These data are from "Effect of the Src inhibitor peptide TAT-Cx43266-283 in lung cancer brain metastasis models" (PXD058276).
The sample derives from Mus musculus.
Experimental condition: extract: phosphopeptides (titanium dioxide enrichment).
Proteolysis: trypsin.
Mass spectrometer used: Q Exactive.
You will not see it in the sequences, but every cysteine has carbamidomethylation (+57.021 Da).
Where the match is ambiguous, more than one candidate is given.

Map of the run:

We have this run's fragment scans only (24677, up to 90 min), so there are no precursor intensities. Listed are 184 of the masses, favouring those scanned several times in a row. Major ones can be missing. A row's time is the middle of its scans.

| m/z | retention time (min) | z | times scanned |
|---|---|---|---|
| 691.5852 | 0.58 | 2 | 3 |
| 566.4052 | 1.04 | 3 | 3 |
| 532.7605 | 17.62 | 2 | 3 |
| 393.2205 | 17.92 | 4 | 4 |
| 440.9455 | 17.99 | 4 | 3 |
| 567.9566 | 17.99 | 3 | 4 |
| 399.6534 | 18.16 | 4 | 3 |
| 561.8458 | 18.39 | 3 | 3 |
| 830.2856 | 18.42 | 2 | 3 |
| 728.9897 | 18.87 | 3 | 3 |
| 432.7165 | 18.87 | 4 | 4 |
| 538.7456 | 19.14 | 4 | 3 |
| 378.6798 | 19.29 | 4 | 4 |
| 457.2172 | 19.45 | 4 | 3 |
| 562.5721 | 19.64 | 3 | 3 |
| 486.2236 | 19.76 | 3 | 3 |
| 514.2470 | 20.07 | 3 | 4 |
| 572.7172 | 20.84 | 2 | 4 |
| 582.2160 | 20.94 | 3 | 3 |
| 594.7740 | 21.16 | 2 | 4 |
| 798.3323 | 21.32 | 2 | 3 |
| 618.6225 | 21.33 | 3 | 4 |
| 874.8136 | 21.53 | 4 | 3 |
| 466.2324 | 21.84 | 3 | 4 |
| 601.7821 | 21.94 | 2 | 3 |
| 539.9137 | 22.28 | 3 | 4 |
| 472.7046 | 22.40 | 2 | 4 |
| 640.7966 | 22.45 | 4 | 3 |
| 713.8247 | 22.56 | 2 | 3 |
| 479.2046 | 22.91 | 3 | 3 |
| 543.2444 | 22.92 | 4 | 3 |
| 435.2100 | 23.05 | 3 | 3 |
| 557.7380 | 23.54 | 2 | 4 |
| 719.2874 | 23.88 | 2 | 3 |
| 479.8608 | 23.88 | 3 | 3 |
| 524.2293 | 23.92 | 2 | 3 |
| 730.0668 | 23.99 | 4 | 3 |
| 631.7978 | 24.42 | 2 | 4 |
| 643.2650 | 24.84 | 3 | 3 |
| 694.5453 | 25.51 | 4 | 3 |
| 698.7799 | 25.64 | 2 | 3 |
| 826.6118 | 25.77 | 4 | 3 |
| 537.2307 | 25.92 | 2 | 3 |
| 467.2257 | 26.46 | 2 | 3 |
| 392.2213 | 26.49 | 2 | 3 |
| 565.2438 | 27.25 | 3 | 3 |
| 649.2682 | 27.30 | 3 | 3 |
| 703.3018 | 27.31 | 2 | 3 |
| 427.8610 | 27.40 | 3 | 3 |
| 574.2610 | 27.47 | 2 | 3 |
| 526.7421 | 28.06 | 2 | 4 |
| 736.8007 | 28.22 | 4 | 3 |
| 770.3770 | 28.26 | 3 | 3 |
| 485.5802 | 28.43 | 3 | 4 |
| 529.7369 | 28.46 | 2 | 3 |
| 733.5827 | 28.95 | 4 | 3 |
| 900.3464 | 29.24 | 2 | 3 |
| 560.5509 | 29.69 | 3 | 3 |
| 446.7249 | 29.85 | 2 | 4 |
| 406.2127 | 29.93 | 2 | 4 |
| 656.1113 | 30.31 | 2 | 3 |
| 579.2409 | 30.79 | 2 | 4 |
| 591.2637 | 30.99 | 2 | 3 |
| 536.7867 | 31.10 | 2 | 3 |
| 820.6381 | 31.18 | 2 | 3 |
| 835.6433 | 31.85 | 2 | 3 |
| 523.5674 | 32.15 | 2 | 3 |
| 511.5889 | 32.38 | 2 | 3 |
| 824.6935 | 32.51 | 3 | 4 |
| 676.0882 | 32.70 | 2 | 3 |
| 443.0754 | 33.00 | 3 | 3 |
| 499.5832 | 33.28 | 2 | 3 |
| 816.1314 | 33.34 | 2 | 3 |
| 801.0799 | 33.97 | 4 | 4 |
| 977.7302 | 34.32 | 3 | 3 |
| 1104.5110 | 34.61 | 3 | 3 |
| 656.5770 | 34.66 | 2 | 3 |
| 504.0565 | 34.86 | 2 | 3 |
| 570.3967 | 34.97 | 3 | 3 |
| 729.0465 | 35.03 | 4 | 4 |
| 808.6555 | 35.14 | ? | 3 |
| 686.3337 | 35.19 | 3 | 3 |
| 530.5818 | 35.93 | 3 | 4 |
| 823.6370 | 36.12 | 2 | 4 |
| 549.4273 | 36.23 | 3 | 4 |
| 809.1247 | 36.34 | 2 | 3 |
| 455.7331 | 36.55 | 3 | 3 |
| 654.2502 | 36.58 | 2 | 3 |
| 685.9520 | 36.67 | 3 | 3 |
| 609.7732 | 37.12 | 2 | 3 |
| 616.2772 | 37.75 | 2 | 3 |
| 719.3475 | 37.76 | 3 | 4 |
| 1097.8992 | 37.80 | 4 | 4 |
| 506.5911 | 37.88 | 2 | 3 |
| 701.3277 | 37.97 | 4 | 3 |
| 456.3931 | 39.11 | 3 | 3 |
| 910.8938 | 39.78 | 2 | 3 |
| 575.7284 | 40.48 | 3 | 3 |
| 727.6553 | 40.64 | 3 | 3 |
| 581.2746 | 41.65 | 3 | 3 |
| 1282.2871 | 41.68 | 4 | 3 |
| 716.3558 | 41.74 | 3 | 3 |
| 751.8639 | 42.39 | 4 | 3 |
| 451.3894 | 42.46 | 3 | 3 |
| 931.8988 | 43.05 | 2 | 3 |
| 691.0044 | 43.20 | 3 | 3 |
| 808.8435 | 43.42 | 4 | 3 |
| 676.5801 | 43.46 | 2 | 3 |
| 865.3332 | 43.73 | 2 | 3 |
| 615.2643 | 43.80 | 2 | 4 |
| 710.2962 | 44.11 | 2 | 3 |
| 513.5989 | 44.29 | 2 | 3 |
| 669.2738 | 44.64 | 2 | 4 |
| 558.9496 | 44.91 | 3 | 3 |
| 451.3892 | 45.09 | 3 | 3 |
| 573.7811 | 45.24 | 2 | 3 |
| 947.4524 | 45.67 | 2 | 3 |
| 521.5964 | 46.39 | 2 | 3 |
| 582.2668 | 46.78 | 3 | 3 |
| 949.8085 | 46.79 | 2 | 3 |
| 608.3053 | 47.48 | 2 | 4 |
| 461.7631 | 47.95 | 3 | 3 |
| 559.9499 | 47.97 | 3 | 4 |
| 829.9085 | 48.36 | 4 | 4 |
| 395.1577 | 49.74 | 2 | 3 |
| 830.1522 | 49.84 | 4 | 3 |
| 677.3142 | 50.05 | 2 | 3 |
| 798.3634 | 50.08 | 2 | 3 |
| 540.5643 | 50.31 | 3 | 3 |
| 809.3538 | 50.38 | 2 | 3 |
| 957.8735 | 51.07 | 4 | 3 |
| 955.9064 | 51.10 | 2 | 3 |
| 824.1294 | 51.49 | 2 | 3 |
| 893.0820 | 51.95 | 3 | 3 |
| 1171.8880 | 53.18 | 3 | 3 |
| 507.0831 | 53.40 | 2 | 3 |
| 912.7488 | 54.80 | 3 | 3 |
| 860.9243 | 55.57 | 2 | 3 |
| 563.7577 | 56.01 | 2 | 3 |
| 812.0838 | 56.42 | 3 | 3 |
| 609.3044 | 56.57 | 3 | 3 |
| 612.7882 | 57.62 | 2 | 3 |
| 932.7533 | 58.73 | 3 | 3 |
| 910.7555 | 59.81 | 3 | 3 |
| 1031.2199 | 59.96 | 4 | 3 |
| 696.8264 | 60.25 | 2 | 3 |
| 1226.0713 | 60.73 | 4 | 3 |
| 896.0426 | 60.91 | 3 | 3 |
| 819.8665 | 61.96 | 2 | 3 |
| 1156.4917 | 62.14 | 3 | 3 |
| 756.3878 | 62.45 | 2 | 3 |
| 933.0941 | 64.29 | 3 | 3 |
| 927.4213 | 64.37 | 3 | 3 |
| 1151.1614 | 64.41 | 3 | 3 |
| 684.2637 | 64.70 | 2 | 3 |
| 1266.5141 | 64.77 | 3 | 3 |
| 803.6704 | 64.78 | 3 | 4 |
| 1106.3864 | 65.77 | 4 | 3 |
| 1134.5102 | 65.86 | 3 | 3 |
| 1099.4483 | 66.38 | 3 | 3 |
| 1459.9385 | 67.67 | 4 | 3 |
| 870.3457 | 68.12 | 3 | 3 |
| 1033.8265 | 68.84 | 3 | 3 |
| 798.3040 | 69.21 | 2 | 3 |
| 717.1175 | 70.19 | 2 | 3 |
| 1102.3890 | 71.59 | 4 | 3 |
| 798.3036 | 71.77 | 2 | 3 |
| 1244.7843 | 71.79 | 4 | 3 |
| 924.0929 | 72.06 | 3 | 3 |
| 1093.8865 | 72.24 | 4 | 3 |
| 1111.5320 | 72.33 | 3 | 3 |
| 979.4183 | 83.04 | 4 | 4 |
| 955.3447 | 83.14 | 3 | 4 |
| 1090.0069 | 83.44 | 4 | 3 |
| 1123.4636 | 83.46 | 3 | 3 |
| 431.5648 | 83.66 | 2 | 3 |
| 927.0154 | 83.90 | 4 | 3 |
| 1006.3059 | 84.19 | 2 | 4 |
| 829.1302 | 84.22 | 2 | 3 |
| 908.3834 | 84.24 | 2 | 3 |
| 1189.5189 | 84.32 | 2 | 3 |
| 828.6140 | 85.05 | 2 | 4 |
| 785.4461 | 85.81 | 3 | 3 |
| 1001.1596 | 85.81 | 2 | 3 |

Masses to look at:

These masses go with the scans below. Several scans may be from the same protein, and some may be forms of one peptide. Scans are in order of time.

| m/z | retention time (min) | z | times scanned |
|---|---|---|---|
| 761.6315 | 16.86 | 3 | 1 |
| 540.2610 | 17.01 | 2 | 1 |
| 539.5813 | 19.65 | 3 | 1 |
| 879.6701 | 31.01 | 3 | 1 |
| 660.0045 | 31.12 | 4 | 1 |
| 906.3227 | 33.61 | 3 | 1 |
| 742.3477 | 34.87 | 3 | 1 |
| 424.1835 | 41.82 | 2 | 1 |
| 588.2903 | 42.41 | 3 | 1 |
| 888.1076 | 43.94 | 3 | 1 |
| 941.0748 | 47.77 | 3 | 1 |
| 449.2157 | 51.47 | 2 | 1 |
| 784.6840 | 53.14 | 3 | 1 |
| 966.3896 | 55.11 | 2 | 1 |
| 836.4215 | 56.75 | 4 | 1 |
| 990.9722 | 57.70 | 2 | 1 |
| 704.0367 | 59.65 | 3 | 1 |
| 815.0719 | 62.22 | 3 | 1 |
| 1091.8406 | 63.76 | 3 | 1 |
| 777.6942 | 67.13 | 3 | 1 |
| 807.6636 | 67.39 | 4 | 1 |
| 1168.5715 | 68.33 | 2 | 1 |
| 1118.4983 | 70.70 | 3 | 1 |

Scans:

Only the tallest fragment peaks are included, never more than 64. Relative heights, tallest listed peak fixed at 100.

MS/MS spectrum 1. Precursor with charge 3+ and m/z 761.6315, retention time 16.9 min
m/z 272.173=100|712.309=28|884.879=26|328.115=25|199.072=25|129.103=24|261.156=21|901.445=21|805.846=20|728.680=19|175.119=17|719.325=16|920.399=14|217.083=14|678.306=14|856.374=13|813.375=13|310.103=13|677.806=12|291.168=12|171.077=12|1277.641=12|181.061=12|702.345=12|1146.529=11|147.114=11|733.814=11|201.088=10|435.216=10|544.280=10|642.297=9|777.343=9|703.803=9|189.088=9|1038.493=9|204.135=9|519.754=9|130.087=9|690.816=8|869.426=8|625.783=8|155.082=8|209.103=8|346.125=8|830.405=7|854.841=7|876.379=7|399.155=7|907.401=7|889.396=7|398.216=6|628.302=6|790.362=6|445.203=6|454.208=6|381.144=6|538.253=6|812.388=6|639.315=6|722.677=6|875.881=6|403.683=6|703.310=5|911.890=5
Explained peaks: 272.173 y2, 884.879 y17-H3PO4 2+, 328.115 b3-H2O, 199.072 b2-H2O, 805.846 y15-H3PO4 2+, 175.119 y1, 920.399 y18-H3PO4 2+, 217.083 b2, 856.374 y16-H3PO4 2+, 733.814 y13-H3PO4 2+, 201.088 EA internal, 435.216 y8-H3PO4 2+, 189.088 a2, 869.426 y8-H3PO4, 625.783 y11-H3PO4 2+, 346.125 b3, 854.841 y15 2+, 399.155 b4-H2O, 398.216 y4-H3PO4
Matches:
- ESEAGTGSSEHEDGEREGS[+79.9663]PR [99%]

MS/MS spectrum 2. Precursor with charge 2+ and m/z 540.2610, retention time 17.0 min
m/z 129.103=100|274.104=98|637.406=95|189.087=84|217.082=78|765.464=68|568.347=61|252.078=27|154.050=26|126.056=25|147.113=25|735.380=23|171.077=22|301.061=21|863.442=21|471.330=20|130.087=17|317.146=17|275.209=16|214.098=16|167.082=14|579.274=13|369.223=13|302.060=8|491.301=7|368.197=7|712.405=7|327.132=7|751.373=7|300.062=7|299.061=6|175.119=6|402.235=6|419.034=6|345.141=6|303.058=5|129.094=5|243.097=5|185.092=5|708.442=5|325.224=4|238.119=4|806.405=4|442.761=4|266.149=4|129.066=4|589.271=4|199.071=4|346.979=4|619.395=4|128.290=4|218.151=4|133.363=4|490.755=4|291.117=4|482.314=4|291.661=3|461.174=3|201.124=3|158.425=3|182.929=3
Explained peaks: 129.103 y1-H2O, 274.104 b3, 637.406 y6-H3PO4, 189.087 a2, 217.082 b2, 765.464 y8-H3PO4, 147.113 y1, 735.380 y6, 863.442 y8, 471.330 y4, 130.087 y1-NH3, 317.146 a4, 275.209 y2, 368.197 y6 2+, 327.132 b4-H2O, 345.141 b4, 708.442 y7-H3PO4, 325.224 PVK internal, 129.066 GA internal, 199.071 b2-H2O
Matches:
- SEGAPS[+79.9663]PVKK [99%]

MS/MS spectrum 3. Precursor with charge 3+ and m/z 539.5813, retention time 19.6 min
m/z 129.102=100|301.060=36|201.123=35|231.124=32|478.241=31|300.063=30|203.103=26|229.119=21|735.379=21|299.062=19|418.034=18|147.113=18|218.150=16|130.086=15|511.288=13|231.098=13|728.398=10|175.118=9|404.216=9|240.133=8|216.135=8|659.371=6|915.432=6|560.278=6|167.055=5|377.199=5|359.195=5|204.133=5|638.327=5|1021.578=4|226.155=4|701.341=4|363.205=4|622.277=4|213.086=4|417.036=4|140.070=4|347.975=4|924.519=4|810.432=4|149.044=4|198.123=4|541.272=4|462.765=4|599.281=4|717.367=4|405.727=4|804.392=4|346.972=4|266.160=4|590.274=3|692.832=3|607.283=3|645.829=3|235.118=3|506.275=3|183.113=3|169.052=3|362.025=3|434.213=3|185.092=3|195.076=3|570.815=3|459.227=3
Explained peaks: 129.102 y1-H2O, 201.123 a2, 229.119 b2, 735.379 y7, 147.113 y1, 218.150 y2, 130.086 y1-NH3, 404.216 y4, 359.195 TEK internal, 638.327 y6, 541.272 y5, 717.367 y7-H2O, 645.829 y12-H3PO4 2+
Matches:
- VETEKQS[+79.9663]PPHGEAK [98%]

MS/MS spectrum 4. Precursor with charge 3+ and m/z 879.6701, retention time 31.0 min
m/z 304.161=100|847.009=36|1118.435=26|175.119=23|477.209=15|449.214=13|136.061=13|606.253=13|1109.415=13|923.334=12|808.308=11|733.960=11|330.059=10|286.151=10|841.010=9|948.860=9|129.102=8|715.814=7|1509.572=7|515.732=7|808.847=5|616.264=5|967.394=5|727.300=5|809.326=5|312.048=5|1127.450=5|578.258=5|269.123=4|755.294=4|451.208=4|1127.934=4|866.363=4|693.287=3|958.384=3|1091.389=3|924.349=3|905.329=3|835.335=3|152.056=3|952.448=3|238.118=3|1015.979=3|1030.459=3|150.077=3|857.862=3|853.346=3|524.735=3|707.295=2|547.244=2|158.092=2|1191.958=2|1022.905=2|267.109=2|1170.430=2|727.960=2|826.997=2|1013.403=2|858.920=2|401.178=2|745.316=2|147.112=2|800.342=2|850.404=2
Explained peaks: 304.161 y2, 847.009 precursor-H3PO4 3+, 1118.435 b19-H3PO4 2+, 175.119 y1, 477.209 b4, 449.214 a4, 606.253 b5, 1109.415 b10, 923.334 b8, 808.308 b7, 286.151 y2-H2O, 715.814 y11-H3PO4 2+, 1509.572 b13, 515.732 y8-H3PO4 2+, 808.847 y13-H3PO4 2+, 616.264 y5-H3PO4, 967.394 y16-H3PO4 2+, 578.258 a5, 755.294 b13 2+, 451.208 y7-H3PO4 2+, 866.363 y14-H3PO4 2+, 693.287 b6, 1091.389 b10-H2O, 905.329 b8-H2O, 1030.459 y8-H3PO4, 547.244 y4, 158.092 y1-NH3, 267.109 HE internal, 401.178 y3-H2O
Matches:
- [-17.0265]-QLDHESDDADREDEERS[+79.9663]QDER [99%]

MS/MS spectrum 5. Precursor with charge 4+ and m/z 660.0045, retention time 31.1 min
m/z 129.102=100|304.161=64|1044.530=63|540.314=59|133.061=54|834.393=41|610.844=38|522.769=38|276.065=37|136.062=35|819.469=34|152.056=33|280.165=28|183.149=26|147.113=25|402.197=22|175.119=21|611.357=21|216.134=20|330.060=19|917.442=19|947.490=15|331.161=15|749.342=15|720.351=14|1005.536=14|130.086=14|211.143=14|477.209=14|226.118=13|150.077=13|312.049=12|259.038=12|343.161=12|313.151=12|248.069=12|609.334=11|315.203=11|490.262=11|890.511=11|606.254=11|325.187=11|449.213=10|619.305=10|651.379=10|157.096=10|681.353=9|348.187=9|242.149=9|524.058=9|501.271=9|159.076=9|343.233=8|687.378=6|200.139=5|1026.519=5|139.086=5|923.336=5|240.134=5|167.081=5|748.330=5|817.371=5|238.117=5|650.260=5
Explained peaks: 304.161 y2, 175.119 y1, 477.209 b4, 606.254 b5, 449.213 a4
Matches:
- [-17.0265]-QLDHES[+79.9663]DDADREDEERSQDER [35%]
- [-17.0265]-QLDHESDDADREDEERS[+79.9663]QDER [20%]
- another sequence or form [45%]

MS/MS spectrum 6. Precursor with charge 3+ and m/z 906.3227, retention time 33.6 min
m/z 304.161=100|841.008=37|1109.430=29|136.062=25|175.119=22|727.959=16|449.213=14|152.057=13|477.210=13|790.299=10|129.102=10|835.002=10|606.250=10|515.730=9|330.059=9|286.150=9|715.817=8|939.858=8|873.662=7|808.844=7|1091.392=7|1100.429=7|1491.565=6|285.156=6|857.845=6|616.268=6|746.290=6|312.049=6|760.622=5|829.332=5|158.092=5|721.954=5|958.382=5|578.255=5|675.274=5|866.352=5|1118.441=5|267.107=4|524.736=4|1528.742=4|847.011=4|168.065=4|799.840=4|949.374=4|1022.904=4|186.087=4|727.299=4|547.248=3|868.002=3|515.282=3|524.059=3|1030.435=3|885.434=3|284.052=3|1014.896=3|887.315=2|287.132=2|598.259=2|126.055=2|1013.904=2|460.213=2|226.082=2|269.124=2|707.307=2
Relative to scan 4, this peptide measures about 79.96 Da heavier. Shared peaks include scan 4's b4, b5, y1, y2 and y4.
Explained peaks: 304.161 y2, 175.119 y1, 449.213 a4, 477.210 b4, 790.299 b7-H3PO4, 606.250 b5, 515.730 y8-H3PO4 2+, 286.150 y2-H2O, 715.817 y11-H3PO4 2+, 873.662 precursor-H3PO4 3+, 808.844 y13-H3PO4 2+, 1091.392 b10-H3PO4, 1491.565 b13-H3PO4, 857.845 y13 2+, 616.268 y5-H3PO4, 746.290 b13-H3PO4 2+, 158.092 y1-NH3, 578.255 a5, 675.274 b6-H3PO4, 866.352 y14-H3PO4 2+, 267.107 HE internal, 547.248 y4, 287.132 y2-NH3
Matches:
- [-17.0265]-QLDHES[+79.9663]DDADREDEERS[+79.9663]QDER [99%]

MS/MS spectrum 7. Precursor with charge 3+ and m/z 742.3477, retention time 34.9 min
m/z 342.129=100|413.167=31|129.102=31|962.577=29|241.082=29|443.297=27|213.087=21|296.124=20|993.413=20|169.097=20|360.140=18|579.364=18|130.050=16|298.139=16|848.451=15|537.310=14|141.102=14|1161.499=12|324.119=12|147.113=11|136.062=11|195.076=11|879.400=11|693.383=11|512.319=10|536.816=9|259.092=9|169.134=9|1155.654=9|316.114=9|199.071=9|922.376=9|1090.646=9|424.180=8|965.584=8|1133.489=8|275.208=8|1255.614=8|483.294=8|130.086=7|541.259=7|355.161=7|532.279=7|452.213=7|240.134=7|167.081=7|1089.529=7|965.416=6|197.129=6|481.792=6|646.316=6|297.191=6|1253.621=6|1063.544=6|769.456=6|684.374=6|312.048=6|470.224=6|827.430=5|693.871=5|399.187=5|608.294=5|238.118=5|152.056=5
Explained peaks: 342.129 b3-H2O, 241.082 b2-H2O, 360.140 b3, 259.092 b2, 316.114 ADE internal, 532.279 y4
Matches:
- EETTAKADEIEMIMTDLER [30%]
- another sequence or form [70%]

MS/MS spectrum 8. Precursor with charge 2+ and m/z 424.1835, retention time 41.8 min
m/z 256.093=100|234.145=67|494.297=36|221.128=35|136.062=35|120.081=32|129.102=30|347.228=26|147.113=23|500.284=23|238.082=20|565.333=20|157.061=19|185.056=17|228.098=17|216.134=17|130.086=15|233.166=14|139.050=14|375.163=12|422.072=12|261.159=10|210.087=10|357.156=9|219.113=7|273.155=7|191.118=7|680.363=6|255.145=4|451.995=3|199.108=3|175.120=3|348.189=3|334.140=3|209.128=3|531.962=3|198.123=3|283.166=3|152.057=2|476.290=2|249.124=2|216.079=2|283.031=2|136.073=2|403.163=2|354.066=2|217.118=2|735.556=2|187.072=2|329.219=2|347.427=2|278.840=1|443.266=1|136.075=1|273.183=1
Explained peaks: 256.093 b3-H3PO4, 234.145 y2, 494.297 y4, 120.081 F immonium, 129.102 y1-H2O, 347.228 y3, 147.113 y1, 565.333 y5, 185.056 b2-H3PO4, 216.134 y2-H2O, 130.086 y1-NH3, 233.166 FL-CO internal, 261.159 FL internal, 219.113 AF internal, 191.118 AF-CO internal, 680.363 y6, 348.189 FLS internal, 334.140 DAF internal, 283.166 y5 2+, 476.290 y4-H2O, 283.031 b2, 403.163 b4-H3PO4, 354.066 b3, 217.118 y2-NH3, 187.072 DA internal, 329.219 y3-H2O
Matches:
- S[+79.9663]DAFLSK [99%]

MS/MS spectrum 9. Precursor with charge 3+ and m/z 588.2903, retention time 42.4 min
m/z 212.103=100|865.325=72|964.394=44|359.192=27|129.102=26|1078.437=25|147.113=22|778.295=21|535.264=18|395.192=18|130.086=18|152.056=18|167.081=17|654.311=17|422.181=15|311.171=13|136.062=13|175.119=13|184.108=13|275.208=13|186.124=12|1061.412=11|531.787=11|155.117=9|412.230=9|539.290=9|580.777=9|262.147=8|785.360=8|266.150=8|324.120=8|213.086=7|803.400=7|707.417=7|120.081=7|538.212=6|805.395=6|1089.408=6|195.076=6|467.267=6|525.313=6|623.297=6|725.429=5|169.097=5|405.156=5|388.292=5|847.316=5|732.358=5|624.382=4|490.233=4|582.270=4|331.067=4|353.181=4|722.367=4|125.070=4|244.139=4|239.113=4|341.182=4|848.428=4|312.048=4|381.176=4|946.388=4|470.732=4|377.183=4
Explained peaks: 359.192 y3, 129.102 y1-H2O, 147.113 y1, 130.086 y1-NH3, 531.787 b10-H3PO4 2+, 412.230 b4-H3PO4, 580.777 b10 2+, 803.400 y7, 805.395 b7-H2O, 467.267 b9-H3PO4 2+, 525.313 b5-H3PO4, 623.297 b5, 725.429 b7-H3PO4, 732.358 y6, 624.382 b6-H3PO4, 490.233 y4, 722.367 b6, 244.139 b2, 341.182 y3-H2O, 470.732 y8 2+
Matches:
- RSS[+79.9663]VLVTHAELMPDK [85%]
- RS[+79.9663]SVLVTHAELMPDK [10%]

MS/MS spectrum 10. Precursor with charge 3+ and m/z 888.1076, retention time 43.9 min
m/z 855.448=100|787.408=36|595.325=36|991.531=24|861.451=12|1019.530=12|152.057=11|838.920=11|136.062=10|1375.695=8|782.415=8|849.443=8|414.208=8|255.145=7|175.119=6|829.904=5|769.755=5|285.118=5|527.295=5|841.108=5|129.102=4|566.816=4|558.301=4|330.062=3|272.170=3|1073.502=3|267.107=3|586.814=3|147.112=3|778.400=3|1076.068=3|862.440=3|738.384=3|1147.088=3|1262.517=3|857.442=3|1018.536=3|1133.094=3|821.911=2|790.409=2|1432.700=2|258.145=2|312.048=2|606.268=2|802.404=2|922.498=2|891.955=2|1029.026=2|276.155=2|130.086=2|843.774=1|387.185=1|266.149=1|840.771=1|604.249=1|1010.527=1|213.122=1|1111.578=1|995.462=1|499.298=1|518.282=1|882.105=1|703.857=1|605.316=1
Explained peaks: 855.448 precursor-H3PO4 3+, 787.408 y16 2+, 595.325 y12 2+, 991.531 b10-H3PO4, 1019.530 y21-H3PO4 2+, 1375.695 b14-H3PO4, 782.415 y8, 414.208 b4, 255.145 y2-NH3, 175.119 y1, 527.295 b5, 566.816 y11 2+, 558.301 y11-NH3 2+, 272.170 y2, 586.814 y12-NH3 2+, 778.400 y16-H2O 2+, 1076.068 y22-H3PO4 2+, 738.384 b7, 1147.088 b24-H3PO4 2+, 857.442 y18-H3PO4 2+, 1018.536 y10-NH3, 821.911 y17-H3PO4 2+, 1432.700 b15-H3PO4, 802.404 y23 3+, 922.498 b9, 891.955 b18-H3PO4 2+, 1111.578 b23-H3PO4 2+, 499.298 a5, 518.282 y10 2+, 882.105 precursor-H2O 3+
Matches:
- AADRLPNLAS[+79.9663]PSAEGPPRPSPGTAPR [98%]

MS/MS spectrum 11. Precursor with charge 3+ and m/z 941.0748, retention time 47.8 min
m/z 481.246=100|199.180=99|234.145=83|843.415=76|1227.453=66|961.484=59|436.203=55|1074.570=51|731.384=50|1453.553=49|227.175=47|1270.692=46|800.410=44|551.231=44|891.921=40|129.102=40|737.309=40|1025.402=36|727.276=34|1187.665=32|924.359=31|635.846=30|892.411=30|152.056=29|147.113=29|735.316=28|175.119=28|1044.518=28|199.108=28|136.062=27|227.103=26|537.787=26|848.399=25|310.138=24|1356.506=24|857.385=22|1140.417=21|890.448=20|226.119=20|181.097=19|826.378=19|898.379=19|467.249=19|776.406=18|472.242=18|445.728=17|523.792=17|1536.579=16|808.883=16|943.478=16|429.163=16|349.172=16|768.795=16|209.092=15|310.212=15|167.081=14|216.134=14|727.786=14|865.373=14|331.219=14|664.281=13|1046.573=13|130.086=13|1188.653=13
Explained peaks: 481.246 b9 2+, 199.180 a2, 234.145 y2, 1227.453 y10, 961.484 b9, 436.203 y4, 1074.570 b10, 1453.553 y12, 227.175 b2, 1270.692 b12-H3PO4, 551.231 y5, 129.102 y1-H2O, 737.309 y6, 1025.402 y8, 727.276 y12 2+, 635.846 b12-H3PO4 2+, 147.113 y1, 199.108 PE-CO internal, 227.103 PE internal, 537.787 b10 2+, 1356.506 y11, 1140.417 y9, 890.448 b8, 776.406 b7, 472.242 b9-H2O 2+, 445.728 b8 2+, 1536.579 y13-H3PO4, 943.478 b9-H2O, 429.163 PESD internal, 349.172 y3, 768.795 y13-H3PO4 2+, 209.092 PE-H2O internal, 310.212 b3-H2O, 216.134 y2-H2O, 865.373 y7, 1046.573 a10, 130.086 y1-NH3
Matches:
- LLTSSHHNALLT[+79.9663]PESDCQWDSDSK [99%]

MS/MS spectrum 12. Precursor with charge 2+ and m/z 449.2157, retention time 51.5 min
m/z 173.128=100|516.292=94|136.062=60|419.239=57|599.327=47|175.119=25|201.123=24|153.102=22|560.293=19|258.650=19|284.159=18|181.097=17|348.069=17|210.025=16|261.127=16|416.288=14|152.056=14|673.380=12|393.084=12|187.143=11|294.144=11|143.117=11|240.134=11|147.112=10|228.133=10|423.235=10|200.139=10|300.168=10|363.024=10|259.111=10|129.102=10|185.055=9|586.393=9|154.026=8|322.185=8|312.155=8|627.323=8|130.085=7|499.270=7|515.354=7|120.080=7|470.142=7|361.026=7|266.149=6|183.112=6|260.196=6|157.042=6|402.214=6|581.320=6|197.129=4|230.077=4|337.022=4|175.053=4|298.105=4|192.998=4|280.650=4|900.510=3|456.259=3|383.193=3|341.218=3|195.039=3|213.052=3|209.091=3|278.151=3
Explained peaks: 173.128 a2, 516.292 y4, 419.239 y3, 599.327 y5-H3PO4, 175.119 y1, 201.123 b2, 258.650 y4 2+, 284.159 b3-H3PO4, 300.168 y5-H3PO4 2+, 322.185 y2, 499.270 y4-NH3, 120.080 F immonium, 183.112 b2-H2O, 402.214 y3-NH3
Matches:
- SLT[+79.9663]PPFR [99%]

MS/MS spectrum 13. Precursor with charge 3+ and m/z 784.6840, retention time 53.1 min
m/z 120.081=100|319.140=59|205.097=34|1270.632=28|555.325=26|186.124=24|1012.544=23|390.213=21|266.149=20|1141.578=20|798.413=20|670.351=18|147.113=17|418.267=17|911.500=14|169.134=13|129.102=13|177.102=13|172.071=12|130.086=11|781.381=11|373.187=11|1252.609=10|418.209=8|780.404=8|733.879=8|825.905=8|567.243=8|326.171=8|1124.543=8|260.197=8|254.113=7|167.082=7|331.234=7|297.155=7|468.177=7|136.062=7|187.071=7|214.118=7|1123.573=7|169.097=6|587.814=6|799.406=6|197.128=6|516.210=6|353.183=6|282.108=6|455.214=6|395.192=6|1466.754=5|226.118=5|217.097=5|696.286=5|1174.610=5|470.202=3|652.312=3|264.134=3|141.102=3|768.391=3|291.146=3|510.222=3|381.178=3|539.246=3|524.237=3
Explained peaks: 120.081 F immonium, 319.140 b3, 205.097 b2, 1270.632 y11, 555.325 y5, 186.124 NV-CO internal, 1012.544 y9, 390.213 a4, 1141.578 y10, 798.413 y7, 670.351 y6, 147.113 y1, 418.267 y4, 911.500 y8, 169.134 PV-CO internal, 129.102 y1-H2O, 177.102 a2, 172.071 GN internal, 130.086 y1-NH3, 781.381 y7-NH3, 1252.609 y11-H2O, 418.209 b4, 780.404 y7-H2O, 733.879 y13 2+, 825.905 y15-H3PO4 2+, 326.171 PVE internal, 260.197 y2, 331.234 y3, 187.071 DA internal, 214.118 NV internal, 1123.573 y10-H2O, 197.128 PV internal, 516.210 b5-NH3, 455.214 PVEE internal, 1466.754 y13, 768.391 y14-H3PO4 2+, 291.146 a3
Matches:
- FGNVDADS[+79.9663]PVEETIQDHSALK [99%]

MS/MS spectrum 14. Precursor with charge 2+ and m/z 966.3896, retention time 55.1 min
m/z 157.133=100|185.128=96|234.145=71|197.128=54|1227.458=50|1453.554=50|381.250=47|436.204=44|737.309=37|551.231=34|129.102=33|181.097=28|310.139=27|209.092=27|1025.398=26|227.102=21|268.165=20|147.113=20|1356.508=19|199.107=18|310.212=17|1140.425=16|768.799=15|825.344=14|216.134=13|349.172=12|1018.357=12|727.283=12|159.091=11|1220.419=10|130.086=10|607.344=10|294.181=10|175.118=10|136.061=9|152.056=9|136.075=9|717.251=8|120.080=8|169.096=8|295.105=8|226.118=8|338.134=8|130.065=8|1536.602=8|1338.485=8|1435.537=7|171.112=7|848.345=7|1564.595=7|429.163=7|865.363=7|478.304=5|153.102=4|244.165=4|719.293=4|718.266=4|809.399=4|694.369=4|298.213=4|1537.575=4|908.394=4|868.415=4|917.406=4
Compared with scan 11, this peptide measures about 889.44 Da lighter. Shared peaks include scan 11's y6, y7, y8, y9, y10, y11, y12 and y12 2+. Moved by the same mass: scan 11's b10 to 185.128 (b2 here).
Explained peaks: 157.133 a2, 185.128 b2, 234.145 y2, 1227.458 y10, 1453.554 y12, 381.250 b4-H3PO4, 436.204 y4, 737.309 y6, 551.231 y5, 129.102 y1-H2O, 209.092 PE-H2O internal, 1025.398 y8, 227.102 PE internal, 147.113 y1, 1356.508 y11, 199.107 PE-CO internal, 1140.425 y9, 768.799 y13-H3PO4 2+, 825.344 y14-H3PO4 2+, 216.134 y2-H2O, 349.172 y3, 727.283 y12 2+, 159.091 W immonium, 130.086 y1-NH3, 607.344 b6-H3PO4, 717.251 PESDCQ internal, 295.105 LT[+79.9663] internal, 1536.602 y13-H3PO4, 1338.485 y11-H2O, 1435.537 y12-H2O, 848.345 y7-NH3, 429.163 PESD internal, 865.363 y7, 478.304 b5-H3PO4, 719.293 y6-H2O, 809.399 b8-H3PO4, 298.213 b3, 917.406 precursor-H3PO4 2+
Matches:
- ALLT[+79.9663]PESDCQWDSDSK [99%]

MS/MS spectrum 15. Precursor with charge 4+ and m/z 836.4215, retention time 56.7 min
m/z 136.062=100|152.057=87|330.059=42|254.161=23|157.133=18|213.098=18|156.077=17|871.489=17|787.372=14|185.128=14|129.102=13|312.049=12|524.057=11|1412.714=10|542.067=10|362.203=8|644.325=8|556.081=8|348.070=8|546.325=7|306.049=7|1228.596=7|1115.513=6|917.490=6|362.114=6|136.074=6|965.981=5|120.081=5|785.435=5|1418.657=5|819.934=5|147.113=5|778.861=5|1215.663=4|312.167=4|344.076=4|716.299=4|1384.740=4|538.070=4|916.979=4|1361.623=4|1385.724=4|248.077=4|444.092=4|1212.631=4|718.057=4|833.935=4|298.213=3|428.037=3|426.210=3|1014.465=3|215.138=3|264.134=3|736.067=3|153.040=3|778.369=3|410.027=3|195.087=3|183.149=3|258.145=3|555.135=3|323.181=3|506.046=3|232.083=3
Explained peaks: 157.133 a2, 871.489 y8, 185.128 b2, 129.102 y1-H2O, 1412.714 b13, 362.203 y3, 644.325 y18 3+, 546.325 y5, 362.114 PPS[+79.9663] internal, 965.981 y18 2+, 785.435 y15 2+, 819.934 y16-H3PO4 2+, 147.113 y1, 1215.663 y11, 1385.724 b27-H3PO4 2+, 1212.631 b11, 298.213 b3, 258.145 y2-NH3
Matches:
- ALLTWRPTSGEAEPPS[+79.9663]PSAVSEKPLDAISQK [85%]
- another sequence or form [15%]

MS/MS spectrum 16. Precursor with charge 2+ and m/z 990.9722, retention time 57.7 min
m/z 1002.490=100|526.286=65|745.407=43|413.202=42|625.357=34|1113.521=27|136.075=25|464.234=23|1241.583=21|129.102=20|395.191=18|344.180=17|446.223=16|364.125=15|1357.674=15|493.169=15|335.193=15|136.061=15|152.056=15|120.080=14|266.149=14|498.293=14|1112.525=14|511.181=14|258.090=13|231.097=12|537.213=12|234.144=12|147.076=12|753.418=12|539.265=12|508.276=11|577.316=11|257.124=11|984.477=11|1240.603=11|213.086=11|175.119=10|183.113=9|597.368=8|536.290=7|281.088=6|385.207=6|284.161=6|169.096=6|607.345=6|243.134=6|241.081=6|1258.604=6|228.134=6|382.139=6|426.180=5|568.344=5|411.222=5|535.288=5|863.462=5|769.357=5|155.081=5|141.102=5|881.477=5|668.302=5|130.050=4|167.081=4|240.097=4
Explained peaks: 1002.490 y9, 526.286 b5-H3PO4, 745.407 y7, 413.202 b4-H3PO4, 625.357 b6-H3PO4, 1113.521 y10-NH3, 464.234 y4, 1241.583 y11-NH3, 129.102 y1-H2O, 344.180 LTE internal, 446.223 y4-H2O, 364.125 b3-H2O, 1357.674 y12, 493.169 b4-H2O, 335.193 y3, 1112.525 y10-H2O, 511.181 b4, 258.090 PC internal, 231.097 TE internal, 234.144 y2, 753.418 b7-H3PO4, 539.265 PCPAI internal, 577.316 y5, 257.124 QQ internal, 984.477 y9-H2O, 1240.603 y11-H2O, 213.086 TE-H2O internal, 183.113 b2-H3PO4, 281.088 b2, 284.161 b3-H3PO4, 169.096 PA internal, 243.134 EL internal, 1258.604 y11, 228.134 VQ internal, 382.139 b3, 426.180 PCPA internal, 411.222 PAIE internal, 141.102 PA-CO internal, 881.477 b8-H3PO4, 668.302 PCPAIE internal
Matches:
- S[+79.9663]LTELVQQPCPAIETSK [98%]

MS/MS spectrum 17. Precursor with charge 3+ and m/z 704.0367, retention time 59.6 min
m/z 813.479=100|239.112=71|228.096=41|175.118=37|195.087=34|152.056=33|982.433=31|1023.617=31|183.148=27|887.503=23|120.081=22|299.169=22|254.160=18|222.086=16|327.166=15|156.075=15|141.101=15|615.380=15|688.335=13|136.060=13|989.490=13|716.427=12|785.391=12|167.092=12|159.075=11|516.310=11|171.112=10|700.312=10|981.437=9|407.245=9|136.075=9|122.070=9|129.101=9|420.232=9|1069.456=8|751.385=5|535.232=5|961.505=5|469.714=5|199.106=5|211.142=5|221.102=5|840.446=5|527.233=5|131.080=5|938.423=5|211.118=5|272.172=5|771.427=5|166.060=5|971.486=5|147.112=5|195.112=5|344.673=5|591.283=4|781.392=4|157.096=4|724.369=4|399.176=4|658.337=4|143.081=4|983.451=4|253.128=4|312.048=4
Explained peaks: 813.479 y7, 239.112 b2, 175.118 y1, 1023.617 y9, 183.148 PL-CO internal, 887.503 y16-H3PO4 2+, 254.160 PR internal, 615.380 y5, 989.490 b9-H3PO4, 716.427 y6, 516.310 y4, 171.112 PT-CO internal, 407.245 y7 2+, 1069.456 b9-H2O, 535.232 b9-H2O 2+, 469.714 b8-H2O 2+, 199.106 PT internal, 211.142 PL internal, 221.102 b2-H2O, 938.423 b8-H2O, 211.118 a2, 771.427 b7-H3PO4, 658.337 b6-H3PO4
Matches:
- THPRPS[+79.9663]ISMPLPTVLLDR [85%]
- THPRPSIS[+79.9663]MPLPTVLLDR [10%]

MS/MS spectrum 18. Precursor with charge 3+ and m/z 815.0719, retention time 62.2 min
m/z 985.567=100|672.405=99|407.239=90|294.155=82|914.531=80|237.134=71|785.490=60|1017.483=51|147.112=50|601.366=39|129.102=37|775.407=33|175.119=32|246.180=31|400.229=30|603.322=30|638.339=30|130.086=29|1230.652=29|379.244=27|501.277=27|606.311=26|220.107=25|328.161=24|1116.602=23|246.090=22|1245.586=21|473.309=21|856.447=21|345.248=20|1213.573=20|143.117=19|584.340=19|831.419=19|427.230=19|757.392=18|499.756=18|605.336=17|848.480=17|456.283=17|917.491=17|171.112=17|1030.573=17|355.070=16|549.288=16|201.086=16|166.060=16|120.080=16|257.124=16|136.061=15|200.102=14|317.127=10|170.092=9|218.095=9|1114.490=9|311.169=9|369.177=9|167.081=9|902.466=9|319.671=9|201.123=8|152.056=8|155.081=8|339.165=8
Explained peaks: 985.567 y9, 672.405 y6, 407.239 b4, 294.155 b3, 914.531 y8, 237.134 b2, 785.490 y7, 147.112 y1, 601.366 y5, 129.102 y1-H2O, 775.407 b8-H3PO4, 246.180 y2, 130.086 y1-NH3, 1230.652 y11, 379.244 a4, 328.161 AQQ internal, 1116.602 y10, 246.090 NM internal, 473.309 y4, 345.248 y3, 1213.573 b12, 143.117 GL-CO internal, 584.340 y5-NH3, 427.230 AQQV internal, 605.336 b6, 456.283 y4-NH3, 171.112 GL internal, 201.086 AE internal, 257.124 QQ internal, 200.102 AQ internal, 317.127 NMA internal, 218.095 NM-CO internal, 1114.490 b11
Matches:
- VHGLPTTS[+79.9663]PSGVNMAELAQQVVK [75%]
- VHGLPTT[+79.9663]SPSGVNMAELAQQVVK [15%]
- VHGLPTTSPS[+79.9663]GVNMAELAQQVVK [5%]

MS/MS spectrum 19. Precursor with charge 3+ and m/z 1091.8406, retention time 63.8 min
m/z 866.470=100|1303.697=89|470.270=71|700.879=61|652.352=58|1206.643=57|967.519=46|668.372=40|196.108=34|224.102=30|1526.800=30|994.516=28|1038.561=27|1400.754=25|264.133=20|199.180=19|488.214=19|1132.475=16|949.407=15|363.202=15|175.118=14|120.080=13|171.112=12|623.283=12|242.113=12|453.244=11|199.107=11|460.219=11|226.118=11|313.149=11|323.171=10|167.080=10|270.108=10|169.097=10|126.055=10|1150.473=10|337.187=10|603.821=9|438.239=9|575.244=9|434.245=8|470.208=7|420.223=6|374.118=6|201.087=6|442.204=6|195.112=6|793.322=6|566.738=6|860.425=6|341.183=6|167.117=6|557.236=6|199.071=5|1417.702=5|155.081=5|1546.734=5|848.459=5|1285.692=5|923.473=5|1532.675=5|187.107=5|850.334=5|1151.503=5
Explained peaks: 866.470 y8, 1303.697 y13, 470.270 y4, 700.879 y14 2+, 652.352 y13 2+, 1206.643 y12, 967.519 y9, 668.372 y6, 224.102 b3-H2O, 1526.800 y16-H3PO4, 1038.561 y10, 1400.754 y14, 488.214 PGAFD internal, 1132.475 b13-H2O, 949.407 b10, 363.202 PPPA internal, 175.118 y1, 120.080 F immonium, 171.112 TP-CO internal, 242.113 b3, 453.244 y4-NH3, 199.107 TP internal, 460.219 b5, 226.118 PGA internal, 313.149 b4, 167.080 b2-H2O, 169.097 PA internal, 1150.473 b13, 337.187 PPAA internal, 603.821 y12 2+, 575.244 b6, 201.087 AE internal, 442.204 b5-H2O, 195.112 PP internal, 793.322 b8, 341.183 PAAT internal, 167.117 PP-CO internal, 557.236 b6-H2O, 155.081 PG internal, 848.459 y8-H2O, 1285.692 y13-H2O, 1532.675 b17-H2O, 187.107 SV internal, 850.334 b9
Matches:
- SPGAFDMSGVGGSLAESVGS[+79.9663]PPPAATPTPTPPTR [75%]
- SPGAFDMSGVGGS[+79.9663]LAESVGSPPPAATPTPTPPTR [10%]
- SPGAFDMSGVGGSLAES[+79.9663]VGSPPPAATPTPTPPTR [10%]

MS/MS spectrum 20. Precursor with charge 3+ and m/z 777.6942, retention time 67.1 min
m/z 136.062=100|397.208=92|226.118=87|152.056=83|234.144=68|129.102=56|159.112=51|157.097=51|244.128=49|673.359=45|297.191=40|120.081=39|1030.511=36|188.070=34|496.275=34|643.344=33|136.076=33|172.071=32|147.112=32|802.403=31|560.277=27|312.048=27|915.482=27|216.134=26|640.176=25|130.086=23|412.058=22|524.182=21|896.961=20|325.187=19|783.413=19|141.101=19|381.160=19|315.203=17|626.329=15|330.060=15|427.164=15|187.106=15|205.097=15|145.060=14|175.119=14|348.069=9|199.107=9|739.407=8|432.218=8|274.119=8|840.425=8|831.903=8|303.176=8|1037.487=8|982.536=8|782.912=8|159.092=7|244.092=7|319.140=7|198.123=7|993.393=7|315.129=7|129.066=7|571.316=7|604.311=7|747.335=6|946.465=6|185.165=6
Explained peaks: 397.208 y3, 226.118 b3-H2O, 234.144 y2, 129.102 a2, 159.112 SV-CO internal, 157.097 b2, 244.128 b3, 120.081 F immonium, 496.275 y4, 643.344 y5, 136.076 Y immonium, 147.112 y1, 216.134 a3, 130.086 y1-NH3, 325.187 b4-H2O, 187.106 SV internal, 145.060 GS internal, 199.107 y3 2+, 739.407 y6-NH3, 831.903 y14-H3PO4 2+, 982.536 b10-H3PO4
Matches:
- VGSVLDSRVS[+79.9663]VDS[+79.9663]NLFVYSK [55%]
- VGSVLDS[+79.9663]RVSVDS[+79.9663]NLFVYSK [30%]
- VGSVLDS[+79.9663]RVS[+79.9663]VDSNLFVYSK [5%]

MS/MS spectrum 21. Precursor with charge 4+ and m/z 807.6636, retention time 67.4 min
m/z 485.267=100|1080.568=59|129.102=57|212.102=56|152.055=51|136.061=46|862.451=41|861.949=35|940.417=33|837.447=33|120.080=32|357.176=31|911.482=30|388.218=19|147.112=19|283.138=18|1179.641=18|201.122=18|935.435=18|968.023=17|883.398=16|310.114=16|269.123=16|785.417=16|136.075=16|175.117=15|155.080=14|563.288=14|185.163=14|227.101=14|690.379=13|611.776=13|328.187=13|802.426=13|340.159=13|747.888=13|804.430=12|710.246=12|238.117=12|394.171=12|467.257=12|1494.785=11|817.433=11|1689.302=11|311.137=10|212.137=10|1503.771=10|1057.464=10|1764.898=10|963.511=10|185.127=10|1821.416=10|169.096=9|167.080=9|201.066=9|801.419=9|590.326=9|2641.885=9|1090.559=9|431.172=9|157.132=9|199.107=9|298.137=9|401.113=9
Explained peaks: 485.267 y5, 1080.568 y11, 129.102 y1-H2O, 212.102 PN internal, 862.451 y17 2+ iso1, 861.949 y17 2+, 940.417 b8, 837.447 y9, 120.080 F immonium, 911.482 y18 2+, 388.218 y4, 147.112 y1, 283.138 PNA internal, 1179.641 y12, 201.122 SL internal, 968.023 y19 2+, 883.398 b7, 310.114 b2, 269.123 GPN internal, 785.417 b7-H3PO4, 155.080 GP internal, 227.101 PE internal, 690.379 y14 2+, 611.776 b11 2+, 328.187 LVD internal, 340.159 GPNA internal, 747.888 y15 2+, 804.430 y16 2+, 467.257 y5-H2O, 1494.785 y15, 212.137 b2-H3PO4, 185.127 AL internal, 590.326 y12 2+, 431.172 DLDS internal, 157.132 AL-CO internal, 199.107 PT internal
Matches:
- KT[+79.9663]PESFLGPNAALVDLDSLVSRPGPTPPGSK [85%]
- KTPES[+79.9663]FLGPNAALVDLDSLVSRPGPTPPGSK [15%]

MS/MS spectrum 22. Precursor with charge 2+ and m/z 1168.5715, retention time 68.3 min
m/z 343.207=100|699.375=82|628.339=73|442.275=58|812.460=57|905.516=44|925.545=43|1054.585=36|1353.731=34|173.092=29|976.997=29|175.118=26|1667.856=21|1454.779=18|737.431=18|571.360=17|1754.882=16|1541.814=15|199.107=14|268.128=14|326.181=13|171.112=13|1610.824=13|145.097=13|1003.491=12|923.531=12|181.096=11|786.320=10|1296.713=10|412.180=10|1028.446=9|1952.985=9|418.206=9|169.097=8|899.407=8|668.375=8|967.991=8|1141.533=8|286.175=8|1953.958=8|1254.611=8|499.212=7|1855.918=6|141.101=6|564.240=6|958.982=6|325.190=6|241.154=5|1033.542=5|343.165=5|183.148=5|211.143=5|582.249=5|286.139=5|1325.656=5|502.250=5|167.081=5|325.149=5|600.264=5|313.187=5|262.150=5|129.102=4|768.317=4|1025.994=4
Explained peaks: 343.207 y3, 699.375 y7, 442.275 y4, 812.460 y8, 925.545 y9, 1054.585 y10, 1353.731 y13, 173.092 b2, 976.997 y20-H3PO4 2+, 175.118 y1, 1667.856 b18-H3PO4, 1454.779 y14, 1754.882 y18-H3PO4, 1541.814 y15, 199.107 PT internal, 268.128 PTS-H2O internal, 326.181 y3-NH3, 171.112 PT-CO internal, 1610.824 b17-H3PO4, 145.097 a2, 181.096 PT-H2O internal, 1296.713 y12, 1952.985 y20-H3PO4, 169.097 PA internal, 286.175 b3, 1855.918 y19-H3PO4, 141.101 PA-CO internal, 1033.542 y21-H3PO4 2+, 183.148 LP-CO internal, 211.143 LP internal, 286.139 PTS internal, 1025.994 y20 2+
Matches:
- TALPTSGS[+79.9663]STGELELLAGEVPAR [95%]

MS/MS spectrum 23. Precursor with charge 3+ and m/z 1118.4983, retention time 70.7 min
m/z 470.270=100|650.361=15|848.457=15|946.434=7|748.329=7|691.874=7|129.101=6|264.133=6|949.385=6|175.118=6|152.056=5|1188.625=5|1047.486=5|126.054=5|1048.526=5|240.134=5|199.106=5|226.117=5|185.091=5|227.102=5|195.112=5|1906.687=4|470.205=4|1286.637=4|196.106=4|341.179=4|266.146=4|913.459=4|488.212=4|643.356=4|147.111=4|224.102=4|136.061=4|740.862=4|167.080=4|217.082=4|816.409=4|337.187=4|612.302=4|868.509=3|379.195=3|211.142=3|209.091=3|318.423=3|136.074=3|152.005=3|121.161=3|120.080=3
Explained peaks: 470.270 y4, 650.361 y6-H3PO4, 848.457 y8-H3PO4, 946.434 y8, 748.329 y6, 691.874 y14-H3PO4 2+, 175.118 y1, 1188.625 y12-H3PO4, 1047.486 y9, 240.134 PAA internal, 199.106 TP internal, 226.117 PGA internal, 185.091 SP internal, 195.112 PP internal, 341.179 VGSP internal, 266.146 PPA internal, 488.212 PGAFD internal, 643.356 y13-H3PO4 2+, 224.102 b3-H3PO4, 740.862 y14 2+, 167.080 b2-H3PO4, 217.082 ES internal, 337.187 PPAA internal, 379.195 SPPP internal, 120.080 F immonium
Matches:
- S[+79.9663]PGAFDMSGVGGSLAESVGSPPPAATPTPT[+79.9663]PPTR [30%]
- SPGAFDMSGVGGSLAESVGS[+79.9663]PPPAATPTPT[+79.9663]PPTR [20%]
- SPGAFDMS[+79.9663]GVGGSLAESVGSPPPAATPTPT[+79.9663]PPTR [20%]
- SPGAFDMSGVGGS[+79.9663]LAESVGSPPPAATPTPT[+79.9663]PPTR [5%]
- another sequence or form [25%]

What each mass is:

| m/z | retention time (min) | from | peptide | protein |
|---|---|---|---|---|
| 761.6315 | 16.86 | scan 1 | ESEAGTGSSEHEDGEREGS[+79.9663]PR | Dmxl2 |
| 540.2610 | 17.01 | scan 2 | SEGAPS[+79.9663]PVKK | Ahctf1 |
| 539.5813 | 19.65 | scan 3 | VETEKQS[+79.9663]PPHGEAK | Arfgef1 |
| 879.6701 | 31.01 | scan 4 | [-17.0265]-QLDHESDDADREDEERS[+79.9663]QDER | Dmxl2 |
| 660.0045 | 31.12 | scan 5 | [-17.0265]-QLDHES[+79.9663]DDADREDEERSQDER (only a guess) | Dmxl2, if the peptide is right |
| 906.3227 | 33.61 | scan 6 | [-17.0265]-QLDHES[+79.9663]DDADREDEERS[+79.9663]QDER | Dmxl2 |
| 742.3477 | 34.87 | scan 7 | EETTAKADEIEMIMTDLER (only a guess) | Cux1, if the peptide is right |
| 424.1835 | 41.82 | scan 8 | S[+79.9663]DAFLSK | Dmxl2 |
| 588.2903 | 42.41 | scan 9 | RSS[+79.9663]VLVTHAELMPDK (site uncertain) | Dmxl2 |
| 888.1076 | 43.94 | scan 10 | AADRLPNLAS[+79.9663]PSAEGPPRPSPGTAPR | Tom1 |
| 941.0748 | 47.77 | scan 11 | LLTSSHHNALLT[+79.9663]PESDCQWDSDSK | Dmxl2 |
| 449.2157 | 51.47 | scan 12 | SLT[+79.9663]PPFR | Ahctf1 |
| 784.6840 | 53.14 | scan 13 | FGNVDADS[+79.9663]PVEETIQDHSALK | Dmxl2 |
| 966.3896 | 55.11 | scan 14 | ALLT[+79.9663]PESDCQWDSDSK | Dmxl2 |
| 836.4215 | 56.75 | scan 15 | ALLTWRPTSGEAEPPS[+79.9663]PSAVSEKPLDAISQK | Arfgef1 |
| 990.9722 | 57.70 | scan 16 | S[+79.9663]LTELVQQPCPAIETSK | Cux1 |
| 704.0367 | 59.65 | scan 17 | THPRPS[+79.9663]ISMPLPTVLLDR (site uncertain) | Dmxl2 |
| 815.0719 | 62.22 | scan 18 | VHGLPTTS[+79.9663]PSGVNMAELAQQVVK (site uncertain) | Tfeb |
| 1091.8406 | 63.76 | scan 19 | SPGAFDMSGVGGSLAESVGS[+79.9663]PPPAATPTPTPPTR (site uncertain) | Epn1 |
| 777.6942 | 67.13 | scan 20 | VGSVLDSRVS[+79.9663]VDS[+79.9663]NLFVYSK (site uncertain) | Dmxl2 |
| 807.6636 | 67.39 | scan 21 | KT[+79.9663]PESFLGPNAALVDLDSLVSRPGPTPPGSK (site uncertain) | Epn1 |
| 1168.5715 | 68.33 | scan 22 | TALPTSGS[+79.9663]STGELELLAGEVPAR | Epn1 |
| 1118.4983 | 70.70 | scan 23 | S[+79.9663]PGAFDMSGVGGSLAESVGSPPPAATPTPT[+79.9663]PPTR (only a guess) | Epn1, if the peptide is right |

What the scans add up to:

- Scans 1, 4, 6, 8, 9, 11, 13, 14, 17 and 20: 9 peptides of DmX-like protein 2 (Dmxl2, Q8BPN8). These scans cover residues 324-338, 418-438, 455-493, 664-687, 1132-1158 and 1281-1301 of its 3032 residues. Scan 5 may belong here too.
- Scans 2 and 12: 2 peptides of Protein ELYS (Ahctf1, Q8CJF7). These scans cover residues 1222-1228 and 1376-1385 of its 2243 residues.
- Scans 3 and 15: 2 peptides of Brefeldin A-inhibited guanine nucleotide-exchange protein 1 (Arfgef1, G3X9K3). These scans cover residues 46-59 and 1535-1565 of its 1846 residues.
- Scans 19, 21 and 22: 3 peptides of Epsin-1 (Epn1, Q80VP1). These scans cover residues 411-498 of its 575 residues. Scan 23 may belong here too.